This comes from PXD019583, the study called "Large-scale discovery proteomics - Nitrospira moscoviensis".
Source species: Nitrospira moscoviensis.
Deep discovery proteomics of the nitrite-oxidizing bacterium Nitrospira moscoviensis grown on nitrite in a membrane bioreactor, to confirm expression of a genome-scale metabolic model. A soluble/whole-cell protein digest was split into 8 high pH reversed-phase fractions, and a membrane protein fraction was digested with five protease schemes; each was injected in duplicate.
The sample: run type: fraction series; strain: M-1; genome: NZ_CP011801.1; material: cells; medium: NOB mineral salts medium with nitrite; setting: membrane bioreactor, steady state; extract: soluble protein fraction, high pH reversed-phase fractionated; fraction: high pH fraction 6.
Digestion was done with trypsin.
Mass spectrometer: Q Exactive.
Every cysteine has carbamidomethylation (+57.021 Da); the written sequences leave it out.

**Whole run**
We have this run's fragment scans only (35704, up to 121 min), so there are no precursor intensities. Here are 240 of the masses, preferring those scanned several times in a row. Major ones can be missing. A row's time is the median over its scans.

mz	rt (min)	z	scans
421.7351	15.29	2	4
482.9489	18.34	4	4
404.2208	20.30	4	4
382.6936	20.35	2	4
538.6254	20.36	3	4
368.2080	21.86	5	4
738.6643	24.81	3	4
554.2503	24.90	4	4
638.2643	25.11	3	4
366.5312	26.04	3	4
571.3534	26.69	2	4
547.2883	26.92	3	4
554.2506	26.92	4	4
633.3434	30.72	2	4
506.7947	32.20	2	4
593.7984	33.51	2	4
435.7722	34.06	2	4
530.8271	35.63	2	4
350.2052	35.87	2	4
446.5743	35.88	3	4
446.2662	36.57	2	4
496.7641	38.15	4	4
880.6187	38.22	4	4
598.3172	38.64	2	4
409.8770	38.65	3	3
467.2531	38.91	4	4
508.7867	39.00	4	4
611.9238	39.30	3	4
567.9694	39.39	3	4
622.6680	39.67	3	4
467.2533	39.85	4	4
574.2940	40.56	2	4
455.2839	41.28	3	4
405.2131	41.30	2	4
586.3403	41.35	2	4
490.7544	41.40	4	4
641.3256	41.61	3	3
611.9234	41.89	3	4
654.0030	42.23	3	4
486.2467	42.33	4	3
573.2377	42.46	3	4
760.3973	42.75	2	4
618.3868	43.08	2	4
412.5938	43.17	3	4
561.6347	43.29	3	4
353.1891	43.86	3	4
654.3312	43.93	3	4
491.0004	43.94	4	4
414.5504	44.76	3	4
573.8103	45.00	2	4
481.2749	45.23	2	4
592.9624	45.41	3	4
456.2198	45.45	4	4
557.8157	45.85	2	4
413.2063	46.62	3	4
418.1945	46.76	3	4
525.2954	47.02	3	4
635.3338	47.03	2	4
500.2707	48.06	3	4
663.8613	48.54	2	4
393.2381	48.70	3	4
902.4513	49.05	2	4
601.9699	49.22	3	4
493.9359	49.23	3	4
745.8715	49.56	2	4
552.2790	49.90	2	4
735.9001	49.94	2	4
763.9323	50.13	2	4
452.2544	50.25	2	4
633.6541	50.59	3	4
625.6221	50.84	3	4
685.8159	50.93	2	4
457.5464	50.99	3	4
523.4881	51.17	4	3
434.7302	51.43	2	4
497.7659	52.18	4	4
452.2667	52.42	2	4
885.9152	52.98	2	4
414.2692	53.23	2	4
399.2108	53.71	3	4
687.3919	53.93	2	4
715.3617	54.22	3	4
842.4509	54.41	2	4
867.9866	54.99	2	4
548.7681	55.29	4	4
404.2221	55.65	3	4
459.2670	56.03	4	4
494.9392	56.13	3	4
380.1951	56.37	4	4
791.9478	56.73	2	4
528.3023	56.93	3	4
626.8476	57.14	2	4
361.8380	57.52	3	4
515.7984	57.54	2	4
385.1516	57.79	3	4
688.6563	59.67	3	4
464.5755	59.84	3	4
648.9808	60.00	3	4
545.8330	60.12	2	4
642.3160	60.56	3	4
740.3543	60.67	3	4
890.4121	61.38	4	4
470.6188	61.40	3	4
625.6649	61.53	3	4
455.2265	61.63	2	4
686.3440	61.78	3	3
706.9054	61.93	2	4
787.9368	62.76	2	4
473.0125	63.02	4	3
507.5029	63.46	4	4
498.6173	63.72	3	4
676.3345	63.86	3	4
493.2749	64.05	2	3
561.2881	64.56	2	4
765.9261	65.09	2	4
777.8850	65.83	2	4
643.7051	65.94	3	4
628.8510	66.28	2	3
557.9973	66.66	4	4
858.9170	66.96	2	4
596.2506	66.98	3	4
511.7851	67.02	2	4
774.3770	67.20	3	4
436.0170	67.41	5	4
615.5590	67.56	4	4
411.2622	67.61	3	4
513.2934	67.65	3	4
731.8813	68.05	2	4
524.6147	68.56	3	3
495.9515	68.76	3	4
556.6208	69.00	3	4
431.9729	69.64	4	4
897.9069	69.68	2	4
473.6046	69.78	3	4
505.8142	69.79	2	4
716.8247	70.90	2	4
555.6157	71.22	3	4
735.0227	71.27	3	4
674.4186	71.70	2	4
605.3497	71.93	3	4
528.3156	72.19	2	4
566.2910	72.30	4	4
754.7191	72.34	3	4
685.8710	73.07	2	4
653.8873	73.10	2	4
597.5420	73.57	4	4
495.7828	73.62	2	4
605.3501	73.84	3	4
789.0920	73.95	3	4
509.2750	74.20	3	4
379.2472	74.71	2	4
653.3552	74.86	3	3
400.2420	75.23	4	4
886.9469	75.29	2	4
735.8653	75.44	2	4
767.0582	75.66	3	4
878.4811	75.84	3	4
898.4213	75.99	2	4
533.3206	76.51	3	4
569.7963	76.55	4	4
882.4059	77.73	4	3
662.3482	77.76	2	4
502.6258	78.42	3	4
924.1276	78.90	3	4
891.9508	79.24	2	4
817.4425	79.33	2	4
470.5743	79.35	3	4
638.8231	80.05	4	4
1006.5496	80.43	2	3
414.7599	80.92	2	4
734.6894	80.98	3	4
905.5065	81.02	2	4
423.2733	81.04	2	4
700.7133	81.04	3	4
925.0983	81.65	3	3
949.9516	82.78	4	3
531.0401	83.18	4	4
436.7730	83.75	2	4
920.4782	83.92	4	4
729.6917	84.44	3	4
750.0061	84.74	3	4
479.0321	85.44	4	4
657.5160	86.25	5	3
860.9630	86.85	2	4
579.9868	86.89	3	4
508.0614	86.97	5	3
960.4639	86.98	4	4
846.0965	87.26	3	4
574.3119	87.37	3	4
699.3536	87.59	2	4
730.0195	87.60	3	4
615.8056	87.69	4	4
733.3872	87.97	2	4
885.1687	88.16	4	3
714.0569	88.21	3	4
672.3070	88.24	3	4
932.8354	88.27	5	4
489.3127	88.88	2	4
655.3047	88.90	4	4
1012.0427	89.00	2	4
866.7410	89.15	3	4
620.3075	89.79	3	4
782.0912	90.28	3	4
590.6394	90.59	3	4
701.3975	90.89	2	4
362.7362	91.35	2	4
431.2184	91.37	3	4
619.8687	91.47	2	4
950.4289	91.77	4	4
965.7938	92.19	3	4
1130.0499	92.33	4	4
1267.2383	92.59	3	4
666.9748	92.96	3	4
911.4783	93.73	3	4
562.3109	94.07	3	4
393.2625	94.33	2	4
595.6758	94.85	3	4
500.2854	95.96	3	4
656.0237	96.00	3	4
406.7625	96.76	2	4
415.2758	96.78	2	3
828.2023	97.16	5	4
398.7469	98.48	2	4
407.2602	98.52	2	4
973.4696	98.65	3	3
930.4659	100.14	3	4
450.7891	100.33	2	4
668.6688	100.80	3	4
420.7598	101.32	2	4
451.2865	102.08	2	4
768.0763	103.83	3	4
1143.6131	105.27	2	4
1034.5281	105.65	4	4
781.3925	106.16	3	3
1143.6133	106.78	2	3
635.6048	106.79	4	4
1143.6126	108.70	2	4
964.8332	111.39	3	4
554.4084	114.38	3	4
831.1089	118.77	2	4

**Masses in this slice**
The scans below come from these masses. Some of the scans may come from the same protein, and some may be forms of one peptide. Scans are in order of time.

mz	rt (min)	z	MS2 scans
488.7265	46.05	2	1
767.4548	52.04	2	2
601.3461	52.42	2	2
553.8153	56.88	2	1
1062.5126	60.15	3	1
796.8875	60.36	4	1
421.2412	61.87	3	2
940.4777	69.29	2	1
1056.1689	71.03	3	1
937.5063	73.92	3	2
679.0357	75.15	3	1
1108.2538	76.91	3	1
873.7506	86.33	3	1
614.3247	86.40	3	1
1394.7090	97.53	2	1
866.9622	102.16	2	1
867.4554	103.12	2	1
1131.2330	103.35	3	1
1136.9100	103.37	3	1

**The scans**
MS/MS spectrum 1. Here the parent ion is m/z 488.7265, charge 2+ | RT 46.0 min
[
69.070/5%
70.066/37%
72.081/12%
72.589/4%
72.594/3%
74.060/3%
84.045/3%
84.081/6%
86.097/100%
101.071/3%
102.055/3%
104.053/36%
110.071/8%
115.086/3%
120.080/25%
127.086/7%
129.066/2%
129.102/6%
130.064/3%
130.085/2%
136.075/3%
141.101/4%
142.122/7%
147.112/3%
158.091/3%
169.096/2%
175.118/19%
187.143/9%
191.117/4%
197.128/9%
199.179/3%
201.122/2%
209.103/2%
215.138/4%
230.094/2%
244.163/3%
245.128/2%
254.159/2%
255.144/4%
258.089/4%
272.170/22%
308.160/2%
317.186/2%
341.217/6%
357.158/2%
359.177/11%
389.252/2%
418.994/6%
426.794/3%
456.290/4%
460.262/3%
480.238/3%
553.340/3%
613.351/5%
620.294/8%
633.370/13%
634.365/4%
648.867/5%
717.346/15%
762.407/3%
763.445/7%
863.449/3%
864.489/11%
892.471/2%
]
Labelled peaks: 175.118: y1 +R, 460.262: y3 +VW, 620.294: y4 +C, 717.346: y5 +P, 359.177: y5(2+), 129.066: b2 +AG, 357.158: b4 +MP, 158.091: y1-NH3, 101.071: a2, 70.066: immonium P, 72.081: immonium V, 104.053: immonium M
Candidates:
1. AGMPCVWR [almost certain]
Protein: Uncharacterized protein (NITMOv2_0424, A0A0K2G7F0)

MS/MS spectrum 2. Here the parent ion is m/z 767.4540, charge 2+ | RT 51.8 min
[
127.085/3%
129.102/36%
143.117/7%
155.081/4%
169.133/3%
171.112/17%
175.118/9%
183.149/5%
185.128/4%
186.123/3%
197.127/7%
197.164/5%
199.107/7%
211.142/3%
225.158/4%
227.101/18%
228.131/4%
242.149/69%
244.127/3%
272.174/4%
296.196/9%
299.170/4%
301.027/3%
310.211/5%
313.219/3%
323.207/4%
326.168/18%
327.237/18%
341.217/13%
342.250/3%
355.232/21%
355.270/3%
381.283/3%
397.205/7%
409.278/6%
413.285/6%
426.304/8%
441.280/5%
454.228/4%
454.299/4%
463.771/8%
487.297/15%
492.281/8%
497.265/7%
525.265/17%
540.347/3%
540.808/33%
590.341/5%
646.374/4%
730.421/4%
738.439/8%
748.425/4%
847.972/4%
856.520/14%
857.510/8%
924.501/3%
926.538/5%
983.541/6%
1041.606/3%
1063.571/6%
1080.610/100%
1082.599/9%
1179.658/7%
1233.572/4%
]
Labelled peaks: 175.118: y1 +R, 487.297: y4 +QAL, 730.421: y6 +KD, 926.538: y8 +PV, 463.771: y8(2+), 492.281: y9(2+) +G, 1080.610: y10 +P, 540.808: y10(2+), 590.341: y11(2+) +V, 171.112: b2 +GL, 242.149: b3 +A, 355.232: b4 +L, 454.299: b5 +V, 143.117: a2, 327.237: a4, 426.304: a5, 127.085: int PG-CO, 155.081: int PG, 169.133: int VP-CO, 185.128: int LA, 197.127: int VP, 244.127: int KD, 310.211: int LVP
Candidates:
1. GLALVPGPVKDQALR [almost certain]
Protein: Gamma-glutamyl phosphate reductase (proA, A0A0K2GAX5)

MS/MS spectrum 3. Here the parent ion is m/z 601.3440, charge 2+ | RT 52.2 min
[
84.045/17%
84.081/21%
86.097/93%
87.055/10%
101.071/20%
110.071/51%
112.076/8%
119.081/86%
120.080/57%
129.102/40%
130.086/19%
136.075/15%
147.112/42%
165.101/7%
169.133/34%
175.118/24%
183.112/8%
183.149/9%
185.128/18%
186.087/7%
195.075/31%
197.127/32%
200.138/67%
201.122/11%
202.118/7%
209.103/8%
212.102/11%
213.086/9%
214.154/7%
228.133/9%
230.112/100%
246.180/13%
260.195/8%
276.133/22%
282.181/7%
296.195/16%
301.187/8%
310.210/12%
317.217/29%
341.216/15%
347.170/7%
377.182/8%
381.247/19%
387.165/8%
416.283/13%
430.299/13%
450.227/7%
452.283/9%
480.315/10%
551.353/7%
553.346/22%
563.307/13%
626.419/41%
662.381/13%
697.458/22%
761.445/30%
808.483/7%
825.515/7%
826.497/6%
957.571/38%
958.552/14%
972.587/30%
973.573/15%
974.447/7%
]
Labelled peaks: 147.112: y1 +K, 246.180: y2 +V, 317.217: y3 +A, 430.299: y4 +L, 626.419: y6 +PV, 697.458: y7 +A, 825.515: y8 +Q, 972.587: y9 +F, 230.112: b2 +TQ, 377.182: b3 +F, 129.102: y1-H2O, 130.086: y1-NH3, 808.483: y8-NH3, 212.102: b2-H2O, 213.086: b2-NH3, 202.118: a2, 310.210: int PVL, 347.170: int FQA, 381.247: int APVL, 480.315: int PVLAV, 84.045: immonium Q-NH3, 84.081: immonium K-NH3, 86.097: immonium L/I, 101.071: immonium Q, 120.080: immonium F
Candidates:
1. TQFQAPVLAVK [highly likely]
Protein: Gamma-glutamyl phosphate reductase (proA, A0A0K2GAX5)

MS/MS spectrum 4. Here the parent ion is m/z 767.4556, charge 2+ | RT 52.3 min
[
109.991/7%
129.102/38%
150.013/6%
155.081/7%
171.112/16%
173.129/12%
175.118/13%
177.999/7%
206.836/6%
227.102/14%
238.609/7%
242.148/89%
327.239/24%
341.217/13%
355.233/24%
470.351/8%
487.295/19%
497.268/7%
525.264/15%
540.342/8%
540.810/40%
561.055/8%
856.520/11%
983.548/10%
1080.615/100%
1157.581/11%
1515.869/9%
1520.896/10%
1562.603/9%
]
Same precursor as scan 2 and at about the same time. Recurring here: that scan's b2, b3, b4, y1, y4, y10 and y10(2+).
Labelled peaks: 175.118: y1 +R, 487.295: y4 +QAL, 1080.615: y10, 540.810: y10(2+), 171.112: b2 +GL, 242.148: b3 +A, 355.233: b4 +L, 327.239: a4, 155.081: int PG
Candidates:
1. GLALVPGPVKDQALR [almost certain]
Protein: Gamma-glutamyl phosphate reductase (proA, A0A0K2GAX5)

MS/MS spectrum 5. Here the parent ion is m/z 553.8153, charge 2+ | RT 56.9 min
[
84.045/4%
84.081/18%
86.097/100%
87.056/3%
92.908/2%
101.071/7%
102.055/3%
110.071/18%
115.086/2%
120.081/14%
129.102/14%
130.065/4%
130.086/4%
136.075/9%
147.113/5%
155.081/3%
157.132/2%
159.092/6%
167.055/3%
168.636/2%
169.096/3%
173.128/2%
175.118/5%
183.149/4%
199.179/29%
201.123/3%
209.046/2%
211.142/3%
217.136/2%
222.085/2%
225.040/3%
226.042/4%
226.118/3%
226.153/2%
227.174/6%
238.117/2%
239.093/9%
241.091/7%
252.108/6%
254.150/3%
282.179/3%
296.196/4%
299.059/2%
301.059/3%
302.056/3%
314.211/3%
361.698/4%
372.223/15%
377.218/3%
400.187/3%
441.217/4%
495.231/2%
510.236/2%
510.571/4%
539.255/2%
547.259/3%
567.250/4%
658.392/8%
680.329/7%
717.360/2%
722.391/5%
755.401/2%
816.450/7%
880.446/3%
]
Labelled peaks: 147.113: y1 +K, 441.217: y3 +M[Oxidation]F, 722.391: y6 +PAI, 361.698: y6(2+), 880.446: y8 +SA, 227.174: b2 +II, 314.211: b3 +S, 129.102: y1-H2O, 130.086: y1-NH3, 377.218: y3-CH4SO, 658.392: y6-CH4SO, 296.196: b3-H2O, 199.179: a2, 169.096: int AP, 173.128: int IS-CO, 201.123: int IS, 282.179: int PAI, 84.081: immonium K-NH3, 86.097: immonium L/I, 120.081: immonium F
Candidates:
1. IISAPAIM[Oxidation]FK [almost certain]
Protein: Putative regulatory protein FmdB zinc ribbon domain-containing protein (NITMOv2_2050, A0A0K2GD03)

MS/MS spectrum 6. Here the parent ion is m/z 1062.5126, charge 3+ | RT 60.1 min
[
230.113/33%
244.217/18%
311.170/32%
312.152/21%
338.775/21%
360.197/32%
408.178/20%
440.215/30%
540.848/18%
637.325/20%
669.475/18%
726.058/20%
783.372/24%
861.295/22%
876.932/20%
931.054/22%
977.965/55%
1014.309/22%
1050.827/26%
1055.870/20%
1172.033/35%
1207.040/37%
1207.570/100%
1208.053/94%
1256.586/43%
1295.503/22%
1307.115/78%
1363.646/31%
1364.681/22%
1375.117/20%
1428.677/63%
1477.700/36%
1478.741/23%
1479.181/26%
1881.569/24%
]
Labelled peaks: 360.197: y3 +ANR, 783.372: y6 +FFE, 977.965: y16(2+), 1207.040: y21(2+), 1256.586: y22(2+) +V, 1307.115: y23(2+) +T, 1363.646: y24(2+) +L, 1477.700: y26(2+) +VE, 230.113: b2 +QT, 311.170: b3-H2O, 312.152: b3-NH3, 440.215: b4-H2O
Candidates:
1. QTVELTVANTGDRPIQVGSHCHFFEANR selected as M+2 [highly likely]
Protein: Urease subunit beta (ureB, A0A0K2G9Q4)

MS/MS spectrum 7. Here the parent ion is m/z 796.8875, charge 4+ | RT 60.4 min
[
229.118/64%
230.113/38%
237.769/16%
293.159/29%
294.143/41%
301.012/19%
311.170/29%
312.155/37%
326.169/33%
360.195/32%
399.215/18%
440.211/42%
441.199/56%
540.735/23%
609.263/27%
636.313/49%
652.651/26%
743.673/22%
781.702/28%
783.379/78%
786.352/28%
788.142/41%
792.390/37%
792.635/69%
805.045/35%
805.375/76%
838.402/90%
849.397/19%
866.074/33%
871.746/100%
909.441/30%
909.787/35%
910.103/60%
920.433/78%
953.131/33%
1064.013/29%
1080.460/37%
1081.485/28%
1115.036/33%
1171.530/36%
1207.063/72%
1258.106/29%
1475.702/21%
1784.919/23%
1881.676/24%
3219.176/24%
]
Labelled peaks: 360.195: y3 +ANR, 636.313: y5 +FE, 783.379: y6 +F, 920.433: y7 +H, 1080.460: y8 +C, 540.735: y8(2+), 609.263: y9(2+) +H, 1064.013: y18(2+), 1171.530: y20(2+) +NT, 1207.063: y21(2+) +A, 805.045: y21(3+), 871.746: y23(3+) +TV, 909.441: y24(3+) +L, 230.113: b2 +QT, 786.352: y13-NH3(2+), 311.170: b3-H2O, 312.155: b3-NH3, 440.211: b4-H2O, 441.199: b4-NH3, 792.390: precursor-NH3(4+), 229.118: int VE, 792.635: precursor-NH3(4+) iso1, 805.375: y21(3+) iso1
Candidates:
1. QTVELTVANTGDRPIQVGSHCHFFEANR selected as M+1 [highly likely]
Protein: Urease subunit beta (ureB, A0A0K2G9Q4)

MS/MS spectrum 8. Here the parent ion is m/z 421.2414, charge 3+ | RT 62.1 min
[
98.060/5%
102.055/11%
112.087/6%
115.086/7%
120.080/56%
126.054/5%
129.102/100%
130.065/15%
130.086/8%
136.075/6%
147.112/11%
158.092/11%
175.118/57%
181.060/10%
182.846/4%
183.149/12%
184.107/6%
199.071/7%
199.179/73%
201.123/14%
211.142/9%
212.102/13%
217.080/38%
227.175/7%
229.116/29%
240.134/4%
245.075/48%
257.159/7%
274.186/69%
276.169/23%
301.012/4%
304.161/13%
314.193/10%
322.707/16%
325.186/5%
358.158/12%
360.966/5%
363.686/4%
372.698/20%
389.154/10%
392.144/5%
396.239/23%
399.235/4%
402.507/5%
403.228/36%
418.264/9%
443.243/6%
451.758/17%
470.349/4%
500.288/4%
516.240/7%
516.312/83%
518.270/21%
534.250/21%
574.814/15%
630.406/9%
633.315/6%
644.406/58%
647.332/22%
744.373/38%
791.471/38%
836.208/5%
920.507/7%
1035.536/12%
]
Labelled peaks: 175.118: y1 +R, 274.186: y2 +V, 403.228: y3 +E, 516.312: y4 +I, 644.406: y5 +K, 322.707: y5(2+), 791.471: y6 +F, 396.239: y6(2+), 920.507: y7 +E, 1035.536: y8 +D, 518.270: y8(2+), 574.814: y9(2+) +L, 227.175: b2 +LL, 158.092: y1-NH3, 257.159: y2-NH3, 314.193: y5-NH3(2+), 451.758: y7-H2O(2+), 199.179: a2, 201.123: int LD-CO, 217.080: int DE-CO, 229.116: int LD, 245.075: int DE, 276.169: int FK, 358.158: int LDE, 392.144: int DEF, 102.055: immonium E, 112.087: immonium R-NH3, 120.080: immonium F
Candidates:
1. LLDEFKIEVR [almost certain]
Protein: Gamma-glutamyl phosphate reductase (proA, A0A0K2GAX5)

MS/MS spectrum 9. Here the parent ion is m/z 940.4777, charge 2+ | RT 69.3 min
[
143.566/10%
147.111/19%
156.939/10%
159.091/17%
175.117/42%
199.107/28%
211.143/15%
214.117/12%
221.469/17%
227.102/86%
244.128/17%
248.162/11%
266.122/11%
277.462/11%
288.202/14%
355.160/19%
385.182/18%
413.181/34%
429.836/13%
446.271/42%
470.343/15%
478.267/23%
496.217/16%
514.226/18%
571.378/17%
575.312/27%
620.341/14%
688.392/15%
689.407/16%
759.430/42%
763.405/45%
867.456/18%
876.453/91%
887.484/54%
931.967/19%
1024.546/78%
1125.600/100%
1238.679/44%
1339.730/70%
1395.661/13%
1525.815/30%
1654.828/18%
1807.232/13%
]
Labelled peaks: 175.117: y1 +R, 288.202: y2 +L, 446.271: y4 +AS, 575.312: y5 +E, 688.392: y6 +I, 759.430: y7 +A, 887.484: y8 +Q, 1024.546: y9 +H, 1125.600: y10 +T, 1238.679: y11 +L, 1339.730: y12 +T, 1525.815: y13 +W, 763.405: y13(2+), 1654.828: y14 +E, 876.453: y15(2+) +P, 355.160: b4, 867.456: y15-H2O(2+), 931.967: precursor-NH3(2+), 199.107: int PE-CO, 227.102: int PE, 266.122: int HQ, 413.181: int PEW, 514.226: int PEWT, 159.091: immonium W
Candidates:
1. GAPEWTLTHQAIEASLR [highly likely]
Protein: Gamma-glutamyl phosphate reductase (proA, A0A0K2GAX5)

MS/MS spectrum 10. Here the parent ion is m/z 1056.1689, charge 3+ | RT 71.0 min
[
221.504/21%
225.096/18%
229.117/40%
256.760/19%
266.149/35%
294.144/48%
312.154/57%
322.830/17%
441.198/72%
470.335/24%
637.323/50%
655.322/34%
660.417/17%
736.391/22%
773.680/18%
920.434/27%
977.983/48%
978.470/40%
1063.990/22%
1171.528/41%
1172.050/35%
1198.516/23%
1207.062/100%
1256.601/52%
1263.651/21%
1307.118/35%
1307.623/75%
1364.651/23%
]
Labelled peaks: 920.434: y7, 977.983: y16(2+), 1063.990: y18(2+) +GD, 1171.528: y20(2+) +NT, 1207.062: y21(2+) +A, 1256.601: y22(2+) +V, 1307.118: y23(2+) +T, 312.154: b3 +[Gln->pyro-Glu]-QTV, 441.198: b4 +E, 655.322: b6 +LT, 294.144: b3-H2O, 637.323: b6-H2O, 736.391: b7-H2O, 225.096: int SH, 229.117: int VE, 1307.623: y23(2+) iso1
Candidates:
1. [Gln->pyro-Glu]-QTVELTVANTGDRPIQVGSHCHFFEANR [highly likely]
Protein: Urease subunit beta (ureB, A0A0K2G9Q4)

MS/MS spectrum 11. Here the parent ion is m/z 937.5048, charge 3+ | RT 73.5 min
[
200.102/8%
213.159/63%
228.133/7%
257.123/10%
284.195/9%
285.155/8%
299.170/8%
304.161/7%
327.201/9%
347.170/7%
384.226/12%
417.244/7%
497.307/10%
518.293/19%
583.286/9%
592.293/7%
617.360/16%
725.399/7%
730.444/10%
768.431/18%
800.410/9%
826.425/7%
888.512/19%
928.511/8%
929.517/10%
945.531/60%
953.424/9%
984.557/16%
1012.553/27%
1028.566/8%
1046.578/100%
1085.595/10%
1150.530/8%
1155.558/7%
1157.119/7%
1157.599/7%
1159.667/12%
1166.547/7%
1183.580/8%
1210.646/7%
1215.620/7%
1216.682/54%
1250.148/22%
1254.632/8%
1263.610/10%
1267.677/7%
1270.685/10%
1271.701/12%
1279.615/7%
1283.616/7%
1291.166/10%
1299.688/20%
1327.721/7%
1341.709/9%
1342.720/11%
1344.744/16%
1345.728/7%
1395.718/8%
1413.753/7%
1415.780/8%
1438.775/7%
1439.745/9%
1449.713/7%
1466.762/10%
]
Labelled peaks: 304.161: y2 +ER, 417.244: y3 +I, 518.293: y4 +T, 617.360: y5 +V, 730.444: y6 +L, 888.512: y8 +GT, 945.531: y9 +G, 1046.578: y10 +T, 1159.667: y11 +I, 1216.682: y12 +G, 1344.744: y13 +Q, 1415.780: y14 +A, 1157.119: y22(2+), 1250.148: y24(2+) +GE, 1299.688: y25(2+) +V, 213.159: b2 +IV, 768.431: b7, 1012.553: b9 +PF, 1210.646: b11 +PT, 1267.677: b12 +G, 1395.718: b13 +Q, 1466.762: b14 +A, 826.425: b16(2+) +QG, 928.511: y9-NH3, 1028.566: y10-H2O, 1327.721: y13-NH3, 1291.166: y25-NH3(2+), 984.557: a9, 1438.775: a14, 200.102: int QA, 257.123: int GQA, 299.170: int QGI
Candidates:
1. IVVGENRPFPTGQAQGITGGTLVTIER [almost certain]
Protein: Putative general secretion pathway protein D (NITMOv2_4575, A0A0K2GJ26)
Probably co-isolated: IVGGVAVINVGAATETEM[Oxidation]K, 2+, precursor 937.99. Ions: 327.201: b4, 497.307: b6, 953.424: y9, 1279.615: y12, 1449.713: y14

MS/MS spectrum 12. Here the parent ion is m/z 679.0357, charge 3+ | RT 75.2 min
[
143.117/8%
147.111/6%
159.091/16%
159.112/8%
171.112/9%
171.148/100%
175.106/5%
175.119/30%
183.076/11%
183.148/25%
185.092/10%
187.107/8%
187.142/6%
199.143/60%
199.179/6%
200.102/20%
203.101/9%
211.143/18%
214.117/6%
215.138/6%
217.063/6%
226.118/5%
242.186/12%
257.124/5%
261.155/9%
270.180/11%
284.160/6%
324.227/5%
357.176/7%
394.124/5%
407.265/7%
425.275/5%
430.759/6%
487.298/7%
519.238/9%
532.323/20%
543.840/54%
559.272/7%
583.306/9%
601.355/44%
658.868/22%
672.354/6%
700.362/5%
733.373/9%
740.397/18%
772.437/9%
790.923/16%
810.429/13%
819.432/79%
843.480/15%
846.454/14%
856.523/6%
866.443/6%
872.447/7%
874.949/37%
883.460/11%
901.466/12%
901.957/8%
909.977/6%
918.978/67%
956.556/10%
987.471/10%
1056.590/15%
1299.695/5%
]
Labelled peaks: 175.119: y1 +R, 532.323: y4 +PIF, 430.759: y7(2+) +ATR, 487.298: y8(2+) +L, 543.840: y9(2+) +L, 601.355: y10(2+) +D, 658.868: y11(2+) +D, 740.397: y12(2+) +Y, 790.923: y13(2+) +T, 819.432: y14(2+) +G, 883.460: y15(2+) +Q, 918.978: y16(2+) +A, 199.143: b2 +VV, 270.180: b3 +A, 772.437: y6-NH3, 843.480: y7-NH3, 956.556: y8-NH3, 1299.695: y11-NH3, 810.429: y14-H2O(2+), 874.949: y15-NH3(2+), 909.977: y16-H2O(2+), 171.148: a2, 242.186: a3, 143.117: int VA-CO, 171.112: int VA, 183.148: int PI-CO, 200.102: int AQ, 211.143: int PI, 257.124: int AQG, 394.124: int YDD
Candidates:
1. VVAQGTYDDLLATRPIFR [almost certain]
Protein: ABC transporter related protein (NITMOv2_3508, A0A0K2GG29)
Probably co-isolated: TTVEQIM[Oxidation]SAPILTIEENK, 3+, precursor 678.35. Ions: 147.111: y1, 203.101: b2, 261.155: y2, 519.238: y4, 559.272: b5, 672.354: b6, 733.373: y6, 846.454: y7, 1056.590: y9

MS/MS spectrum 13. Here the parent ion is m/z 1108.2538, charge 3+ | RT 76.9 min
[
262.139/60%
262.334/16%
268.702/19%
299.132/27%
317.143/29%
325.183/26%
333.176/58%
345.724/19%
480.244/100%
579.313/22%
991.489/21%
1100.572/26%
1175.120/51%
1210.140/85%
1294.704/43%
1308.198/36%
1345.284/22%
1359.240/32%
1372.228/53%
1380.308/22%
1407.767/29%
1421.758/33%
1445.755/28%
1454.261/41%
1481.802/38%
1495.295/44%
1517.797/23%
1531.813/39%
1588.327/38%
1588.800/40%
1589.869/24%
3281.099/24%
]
Labelled peaks: 262.139: y2 +DK, 333.176: y3 +A, 480.244: y4 +F, 579.313: y5 +V, 317.143: b3 +SQT, 1210.140: b23(2+), 1308.198: b25(2+) +PV, 1372.228: b26(2+) +Q, 1421.758: b27(2+) +V, 1495.295: b28(2+) +F, 1588.327: b30(2+) +AD, 1294.704: y24-H2O(2+), 299.132: b3-H2O
Candidates:
1. SQTVAQTAPGARPPIRPLTEFEAPVQVFADK selected as M+1 [highly likely]
Protein: Putative general secretion pathway protein D (NITMOv2_4575, A0A0K2GJ26)

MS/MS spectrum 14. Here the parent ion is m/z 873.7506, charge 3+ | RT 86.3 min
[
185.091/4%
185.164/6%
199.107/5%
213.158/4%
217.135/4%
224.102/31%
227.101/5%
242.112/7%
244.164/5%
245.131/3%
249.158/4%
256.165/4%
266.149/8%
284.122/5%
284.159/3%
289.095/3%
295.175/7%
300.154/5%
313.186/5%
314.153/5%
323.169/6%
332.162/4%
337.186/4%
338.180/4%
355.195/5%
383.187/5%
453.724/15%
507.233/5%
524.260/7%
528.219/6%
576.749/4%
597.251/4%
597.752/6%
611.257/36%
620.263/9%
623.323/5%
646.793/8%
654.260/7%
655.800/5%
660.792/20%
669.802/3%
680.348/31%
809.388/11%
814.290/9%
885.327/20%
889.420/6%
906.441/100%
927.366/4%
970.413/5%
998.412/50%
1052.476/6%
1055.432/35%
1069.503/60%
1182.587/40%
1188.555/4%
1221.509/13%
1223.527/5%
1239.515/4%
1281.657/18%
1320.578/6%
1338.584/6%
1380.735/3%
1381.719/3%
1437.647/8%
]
Labelled peaks: 338.180: y2 +YR, 524.260: y3 +W, 623.323: y4 +V, 680.348: y5 +G, 809.388: y6 +E, 906.441: y7 +P, 453.724: y7(2+), 1069.503: y8 +Y, 1182.587: y9 +I, 1281.657: y10 +V, 289.095: b3 +AGC, 654.260: b6 +LDH, 814.290: b7 +C, 885.327: b8 +A, 998.412: b9 +L, 1055.432: b10 +G, 528.219: b10(2+), 576.749: b11(2+) +P, 1239.515: b12 +S, 620.263: b12(2+), 1338.584: b13 +V, 669.802: b13(2+), 1437.647: b14 +V, 507.233: y3-NH3, 332.162: y5-NH3(2+), 889.420: y7-NH3, 1052.476: y8-NH3, 1221.509: b12-H2O, 611.257: b12-H2O(2+), 1320.578: b13-H2O, 660.792: b13-H2O(2+), 970.413: a9, 185.091: int PS, 185.164: int VI-CO, 199.107: int PE-CO, 213.158: int VI, 224.102: int GPS-H2O, 227.101: int PE, 242.112: int GPS, 266.149: int PSV-H2O, 284.122: int PEG, 284.159: int PSV, 355.195: int LGPS, 383.187: int PEGV
Candidates:
1. AGCLDHCALGPSVVIYPEGVWYR [almost certain]
Protein: Ferredoxin, 2Fe-2S (NITMOv2_1137, A0A0K2G9D9)

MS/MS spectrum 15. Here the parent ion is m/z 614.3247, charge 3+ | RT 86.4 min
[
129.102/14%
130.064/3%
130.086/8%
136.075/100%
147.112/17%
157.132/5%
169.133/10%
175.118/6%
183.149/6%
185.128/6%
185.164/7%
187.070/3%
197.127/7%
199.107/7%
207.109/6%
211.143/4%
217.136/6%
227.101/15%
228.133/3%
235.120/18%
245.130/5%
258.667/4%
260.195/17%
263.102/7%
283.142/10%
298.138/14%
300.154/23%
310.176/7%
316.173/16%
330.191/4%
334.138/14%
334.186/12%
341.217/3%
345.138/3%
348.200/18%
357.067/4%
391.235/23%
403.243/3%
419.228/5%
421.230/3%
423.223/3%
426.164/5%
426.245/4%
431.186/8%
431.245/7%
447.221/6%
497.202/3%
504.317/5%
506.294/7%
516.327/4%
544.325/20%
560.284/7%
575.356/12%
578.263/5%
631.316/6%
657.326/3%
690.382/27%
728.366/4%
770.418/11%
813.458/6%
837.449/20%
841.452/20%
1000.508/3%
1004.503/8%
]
Labelled peaks: 147.112: y1 +K, 260.195: y2 +L, 391.235: y3 +M, 504.317: y4 +I, 575.356: y5 +A, 690.382: y6 +D, 837.449: y7 +F, 419.228: y7(2+), 1000.508: y8 +Y, 211.143: b2 +LP, 348.200: b3 +H, 544.325: b5 +PV, 770.418: b7 +PE, 841.452: b8 +A, 421.230: b8(2+), 129.102: y1-H2O, 130.086: y1-NH3, 330.191: b3-H2O, 183.149: a2, 516.327: a5, 813.458: a8, 157.132: int AI-CO, 169.133: int PV-CO, 185.128: int AI, 187.070: int DA, 197.127: int PV, 199.107: int PE-CO, 217.136: int IM-CO, 227.101: int PE, 235.120: int PH, 245.130: int IM, 263.102: int FD, 298.138: int PEA, 300.154: int DAI, 334.138: int FDA, 334.186: int HPV, 423.223: int PVPE, 426.164: int YFD, 447.221: int FDAI, 497.202: int AYFD, 136.075: immonium Y
Candidates:
1. LPHPVPEAYFDAIMLK [almost certain]
Protein: Gamma-glutamyl phosphate reductase (proA, A0A0K2GAX5)

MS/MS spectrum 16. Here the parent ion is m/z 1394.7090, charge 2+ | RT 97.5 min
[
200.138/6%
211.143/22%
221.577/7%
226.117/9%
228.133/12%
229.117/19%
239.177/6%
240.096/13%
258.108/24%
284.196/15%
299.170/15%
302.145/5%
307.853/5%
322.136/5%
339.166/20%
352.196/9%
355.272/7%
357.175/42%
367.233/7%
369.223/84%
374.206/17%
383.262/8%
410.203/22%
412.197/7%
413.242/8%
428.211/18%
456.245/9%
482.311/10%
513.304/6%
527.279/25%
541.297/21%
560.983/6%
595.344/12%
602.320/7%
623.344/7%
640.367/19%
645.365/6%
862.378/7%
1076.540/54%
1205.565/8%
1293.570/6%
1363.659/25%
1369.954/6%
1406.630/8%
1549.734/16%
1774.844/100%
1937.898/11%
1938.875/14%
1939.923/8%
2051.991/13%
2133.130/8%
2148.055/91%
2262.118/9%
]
Labelled peaks: 229.117: b2 +VE, 357.175: b3 +Q, 1549.734: b13, 1774.844: b15 +PQ, 339.166: b3-H2O, 284.196: int AVI
Candidates:
1. VEQWEAQQREGHAPQESRAAVIIR [about even]
Protein: Copper/silver efflux system, membrane component (cusA, A0A0K2GEE0), if the peptide is right

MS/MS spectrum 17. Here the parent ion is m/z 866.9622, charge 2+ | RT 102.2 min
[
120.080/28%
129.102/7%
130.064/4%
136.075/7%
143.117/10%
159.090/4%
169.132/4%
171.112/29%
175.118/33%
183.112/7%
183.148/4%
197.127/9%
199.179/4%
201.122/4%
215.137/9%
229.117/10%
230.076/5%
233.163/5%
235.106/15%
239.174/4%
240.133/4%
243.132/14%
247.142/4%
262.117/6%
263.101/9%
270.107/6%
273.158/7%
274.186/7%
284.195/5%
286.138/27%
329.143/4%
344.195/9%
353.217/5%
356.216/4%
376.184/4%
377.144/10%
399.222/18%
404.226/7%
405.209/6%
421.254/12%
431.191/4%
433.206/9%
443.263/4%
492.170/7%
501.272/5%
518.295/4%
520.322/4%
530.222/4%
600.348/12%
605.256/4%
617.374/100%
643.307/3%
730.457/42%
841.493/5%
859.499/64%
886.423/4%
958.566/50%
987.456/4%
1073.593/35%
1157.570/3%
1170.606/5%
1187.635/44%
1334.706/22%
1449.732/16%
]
Labelled peaks: 175.118: y1 +R, 274.186: y2 +V, 421.254: y3 +F, 520.322: y4 +V, 617.374: y5 +P, 730.457: y6 +I, 859.499: y7 +E, 958.566: y8 +V, 1073.593: y9 +D, 1187.635: y10 +N, 1334.706: y11 +F, 1449.732: y12 +D, 171.112: b2 +IG, 284.195: b3 +L, 399.222: b4 +D, 404.226: y3-NH3, 600.348: y5-NH3, 841.493: y7-H2O, 1170.606: y10-NH3, 643.307: b6-NH3, 143.117: a2, 169.132: int PV-CO, 197.127: int PV, 201.122: int LD-CO, 215.137: int EI-CO, 229.117: int LD, 230.076: int ND, 235.106: int DF-CO, 243.132: int EI, 247.142: int VF, 262.117: int FN, 263.101: int DF, 286.138: int GLD, 329.143: int NDV, 344.195: int PVF, 376.184: int LDF, 377.144: int DFN, 433.206: int GLDF, 443.263: int PVFV, 492.170: int DFND, 120.080: immonium F
Candidates:
1. IGLDFNDVEIPVFVR [almost certain]
Protein: Putative general secretion pathway protein D (NITMOv2_4575, A0A0K2GJ26)

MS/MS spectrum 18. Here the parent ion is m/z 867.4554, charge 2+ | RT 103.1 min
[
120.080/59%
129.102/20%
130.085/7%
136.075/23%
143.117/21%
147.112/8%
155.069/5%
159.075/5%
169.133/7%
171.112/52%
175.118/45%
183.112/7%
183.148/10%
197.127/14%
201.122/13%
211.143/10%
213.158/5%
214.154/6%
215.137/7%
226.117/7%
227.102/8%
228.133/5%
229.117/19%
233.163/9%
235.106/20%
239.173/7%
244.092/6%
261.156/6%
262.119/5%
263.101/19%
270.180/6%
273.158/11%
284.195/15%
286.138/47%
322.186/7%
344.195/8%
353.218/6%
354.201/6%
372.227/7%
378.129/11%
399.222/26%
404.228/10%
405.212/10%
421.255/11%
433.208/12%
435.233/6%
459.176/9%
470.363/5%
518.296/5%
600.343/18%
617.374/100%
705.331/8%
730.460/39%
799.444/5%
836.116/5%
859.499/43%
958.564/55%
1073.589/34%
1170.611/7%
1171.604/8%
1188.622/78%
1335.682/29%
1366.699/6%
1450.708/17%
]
Relative to scan 17, the neutral mass is about 0.99 Da heavier. Recurring here: that scan's b4, y1, y3, y5, y6, y7, y8 and y9. Shifted by that mass: scan 17's y10 to 1188.622, y11 to 1335.682, y12 to 1450.708.
Labelled peaks: 175.118: y1 +R, 421.255: y3 +FV, 617.374: y5 +PV, 730.460: y6 +I, 859.499: y7 +E, 958.564: y8 +V, 1073.589: y9 +D, 1188.622: y10 +N[Deamidated], 1335.682: y11 +F, 1450.708: y12 +D, 171.112: b2 +IG, 284.195: b3 +L, 399.222: b4 +D, 404.228: y3-NH3, 600.343: y5-NH3, 1170.611: y10-H2O, 1171.604: y10-NH3, 143.117: a2, 169.133: int PV-CO, 183.148: int IP-CO, 197.127: int PV, 201.122: int LD-CO, 211.143: int IP, 229.117: int LD, 235.106: int DF-CO, 263.101: int DF, 286.138: int GLD, 344.195: int PVF, 378.129: int DFN[Deamidated], 433.208: int GLDF, 120.080: immonium F
Candidates:
1. IGLDFN[Deamidated]DVEIPVFVR [almost certain]
Protein: Putative general secretion pathway protein D (NITMOv2_4575, A0A0K2GJ26)

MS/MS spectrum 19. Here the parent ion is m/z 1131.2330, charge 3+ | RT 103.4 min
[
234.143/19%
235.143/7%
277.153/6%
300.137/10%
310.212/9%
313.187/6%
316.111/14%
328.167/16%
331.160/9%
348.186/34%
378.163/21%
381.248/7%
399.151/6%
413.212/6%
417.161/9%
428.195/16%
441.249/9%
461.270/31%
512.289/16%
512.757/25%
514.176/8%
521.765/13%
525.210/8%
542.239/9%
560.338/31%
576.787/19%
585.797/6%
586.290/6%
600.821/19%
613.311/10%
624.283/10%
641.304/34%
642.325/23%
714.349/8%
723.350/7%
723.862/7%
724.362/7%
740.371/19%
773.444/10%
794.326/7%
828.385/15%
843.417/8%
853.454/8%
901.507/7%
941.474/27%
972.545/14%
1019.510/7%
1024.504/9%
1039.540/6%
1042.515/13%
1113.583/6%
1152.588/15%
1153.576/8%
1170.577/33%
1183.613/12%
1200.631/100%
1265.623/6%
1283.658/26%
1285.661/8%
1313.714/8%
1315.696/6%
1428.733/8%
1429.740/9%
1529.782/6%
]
Labelled peaks: 234.143: y2 +SK, 348.186: y3 +N, 461.270: y4 +I, 560.338: y5 +V, 773.444: y7 +NV, 901.507: y8 +Q, 972.545: y9 +A, 1200.631: y11 +PM, 600.821: y11(2+), 1313.714: y12 +I, 1428.733: y13 +D, 1529.782: y14 +T, 328.167: b3 +MPV, 441.249: b4 +L, 512.289: b5 +A, 714.349: b7 +SD, 828.385: b9 +GG, 941.474: b10 +L, 1042.515: b11 +T, 1170.577: b12 +Q, 1283.658: b13 +I, 331.160: y3-NH3, 1183.613: y11-NH3, 1024.504: b11-H2O, 277.153: int IY, 300.137: int PMA, 310.212: int PVL, 313.187: int NVV, 316.111: int DAE, 378.163: int YVD, 381.248: int PVLA, 413.212: int AQNV, 417.161: int DAET, 428.195: int PMAQ, 542.239: int PMAQN, 641.304: int PMAQNV, 1429.740: y13 iso1
Candidates:
1. MPVLASDGGLTQIYVDAETDIPMAQNVVINSK selected as M+2 [almost certain]
Protein: Gamma-glutamyl phosphate reductase (proA, A0A0K2GAX5)

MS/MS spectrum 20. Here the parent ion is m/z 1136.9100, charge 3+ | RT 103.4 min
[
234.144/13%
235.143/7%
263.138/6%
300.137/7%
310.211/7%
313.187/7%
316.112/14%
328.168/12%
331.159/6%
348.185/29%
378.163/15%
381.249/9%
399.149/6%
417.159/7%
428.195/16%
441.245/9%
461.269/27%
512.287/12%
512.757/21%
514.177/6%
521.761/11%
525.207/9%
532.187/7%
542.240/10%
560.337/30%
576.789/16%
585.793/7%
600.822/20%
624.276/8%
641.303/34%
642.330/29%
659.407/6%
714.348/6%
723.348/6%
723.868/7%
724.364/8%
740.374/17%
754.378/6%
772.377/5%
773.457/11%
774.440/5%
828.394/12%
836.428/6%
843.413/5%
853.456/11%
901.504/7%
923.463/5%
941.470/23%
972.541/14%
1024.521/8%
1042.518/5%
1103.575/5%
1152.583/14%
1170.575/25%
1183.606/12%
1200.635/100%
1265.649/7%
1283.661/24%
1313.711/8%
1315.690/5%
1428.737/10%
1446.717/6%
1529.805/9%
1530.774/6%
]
Labelled peaks: 234.144: y2 +SK, 348.185: y3 +N, 461.269: y4 +I, 560.337: y5 +V, 659.407: y6 +V, 901.504: y8 +QN, 972.541: y9 +A, 328.168: b3 +MPV, 512.287: b5 +LA, 714.348: b7 +SD, 828.394: b9 +GG, 941.470: b10 +L, 1042.518: b11 +T, 1170.575: b12 +Q, 1283.661: b13 +I, 1446.717: b14 +Y, 331.159: y3-NH3, 923.463: b10-H2O, 1265.649: b13-H2O, 310.211: int PVL, 313.187: int NVV, 316.112: int DAE, 378.163: int YVD, 381.249: int PVLA, 417.159: int DAET, 441.245: int QNVV
Candidates:
1. MPVLASDGGLTQIYVDAETDIPM[Oxidation]AQNVVINSK selected as M+3 [more likely than not]
2. PMVLASDGGLTQIYVDAETDIPM[Oxidation]AQNVVINSK selected as M+3 [less likely]
Protein: Gamma-glutamyl phosphate reductase (proA, A0A0K2GAX5), if the peptide is right

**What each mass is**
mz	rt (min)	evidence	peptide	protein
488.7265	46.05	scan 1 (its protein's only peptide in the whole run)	AGMPCVWR	Uncharacterized protein (A0A0K2G7F0) (rests on one peptide)
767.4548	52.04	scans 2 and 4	GLALVPGPVKDQALR	proA
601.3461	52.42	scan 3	TQFQAPVLAVK	proA
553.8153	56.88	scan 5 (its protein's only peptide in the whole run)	IISAPAIM[Oxidation]FK	Putative regulatory protein FmdB zinc ribbon domain-containing protein (A0A0K2GD03) (rests on one peptide)
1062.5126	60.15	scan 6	QTVELTVANTGDRPIQVGSHCHFFEANR selected as M+2	ureB
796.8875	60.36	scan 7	QTVELTVANTGDRPIQVGSHCHFFEANR selected as M+1	ureB
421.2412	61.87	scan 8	LLDEFKIEVR	proA
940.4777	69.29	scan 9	GAPEWTLTHQAIEASLR	proA
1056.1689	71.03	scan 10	[Gln->pyro-Glu]-QTVELTVANTGDRPIQVGSHCHFFEANR	ureB
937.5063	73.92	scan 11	IVVGENRPFPTGQAQGITGGTLVTIER	Putative general secretion pathway protein D (A0A0K2GJ26)
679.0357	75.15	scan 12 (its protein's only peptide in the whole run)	VVAQGTYDDLLATRPIFR	ABC transporter related protein (A0A0K2GG29) (rests on one peptide)
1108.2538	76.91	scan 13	SQTVAQTAPGARPPIRPLTEFEAPVQVFADK selected as M+1	Putative general secretion pathway protein D (A0A0K2GJ26)
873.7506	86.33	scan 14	AGCLDHCALGPSVVIYPEGVWYR	Ferredoxin, 2Fe-2S (A0A0K2G9D9)
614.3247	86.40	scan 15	LPHPVPEAYFDAIMLK	proA
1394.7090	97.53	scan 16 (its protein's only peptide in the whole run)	VEQWEAQQREGHAPQESRAAVIIR (uncertain)	cusA, if the peptide is right (rests on one peptide)
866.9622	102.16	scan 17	IGLDFNDVEIPVFVR	Putative general secretion pathway protein D (A0A0K2GJ26)
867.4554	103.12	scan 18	IGLDFN[Deamidated]DVEIPVFVR	Putative general secretion pathway protein D (A0A0K2GJ26)
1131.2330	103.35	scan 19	MPVLASDGGLTQIYVDAETDIPMAQNVVINSK selected as M+2	proA
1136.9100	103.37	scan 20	MPVLASDGGLTQIYVDAETDIPM[Oxidation]AQNVVINSK selected as M+3 (uncertain)	proA, if the peptide is right

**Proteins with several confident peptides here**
- Scans 2, 3, 4, 8, 9, 15 and 19: 6 peptides of Gamma-glutamyl phosphate reductase (proA, A0A0K2GAX5). These scans cover residues 23-37, 159-175, 230-261, 292-301, 331-341 and 437-452 of its 454 residues. Scan 20 may belong here too.
- Scans 11, 13, 17 and 18: 3 peptides of Putative general secretion pathway protein D (NITMOv2_4575, A0A0K2GJ26). These scans cover residues 88-102, 198-228 and 364-390 of its 567 residues.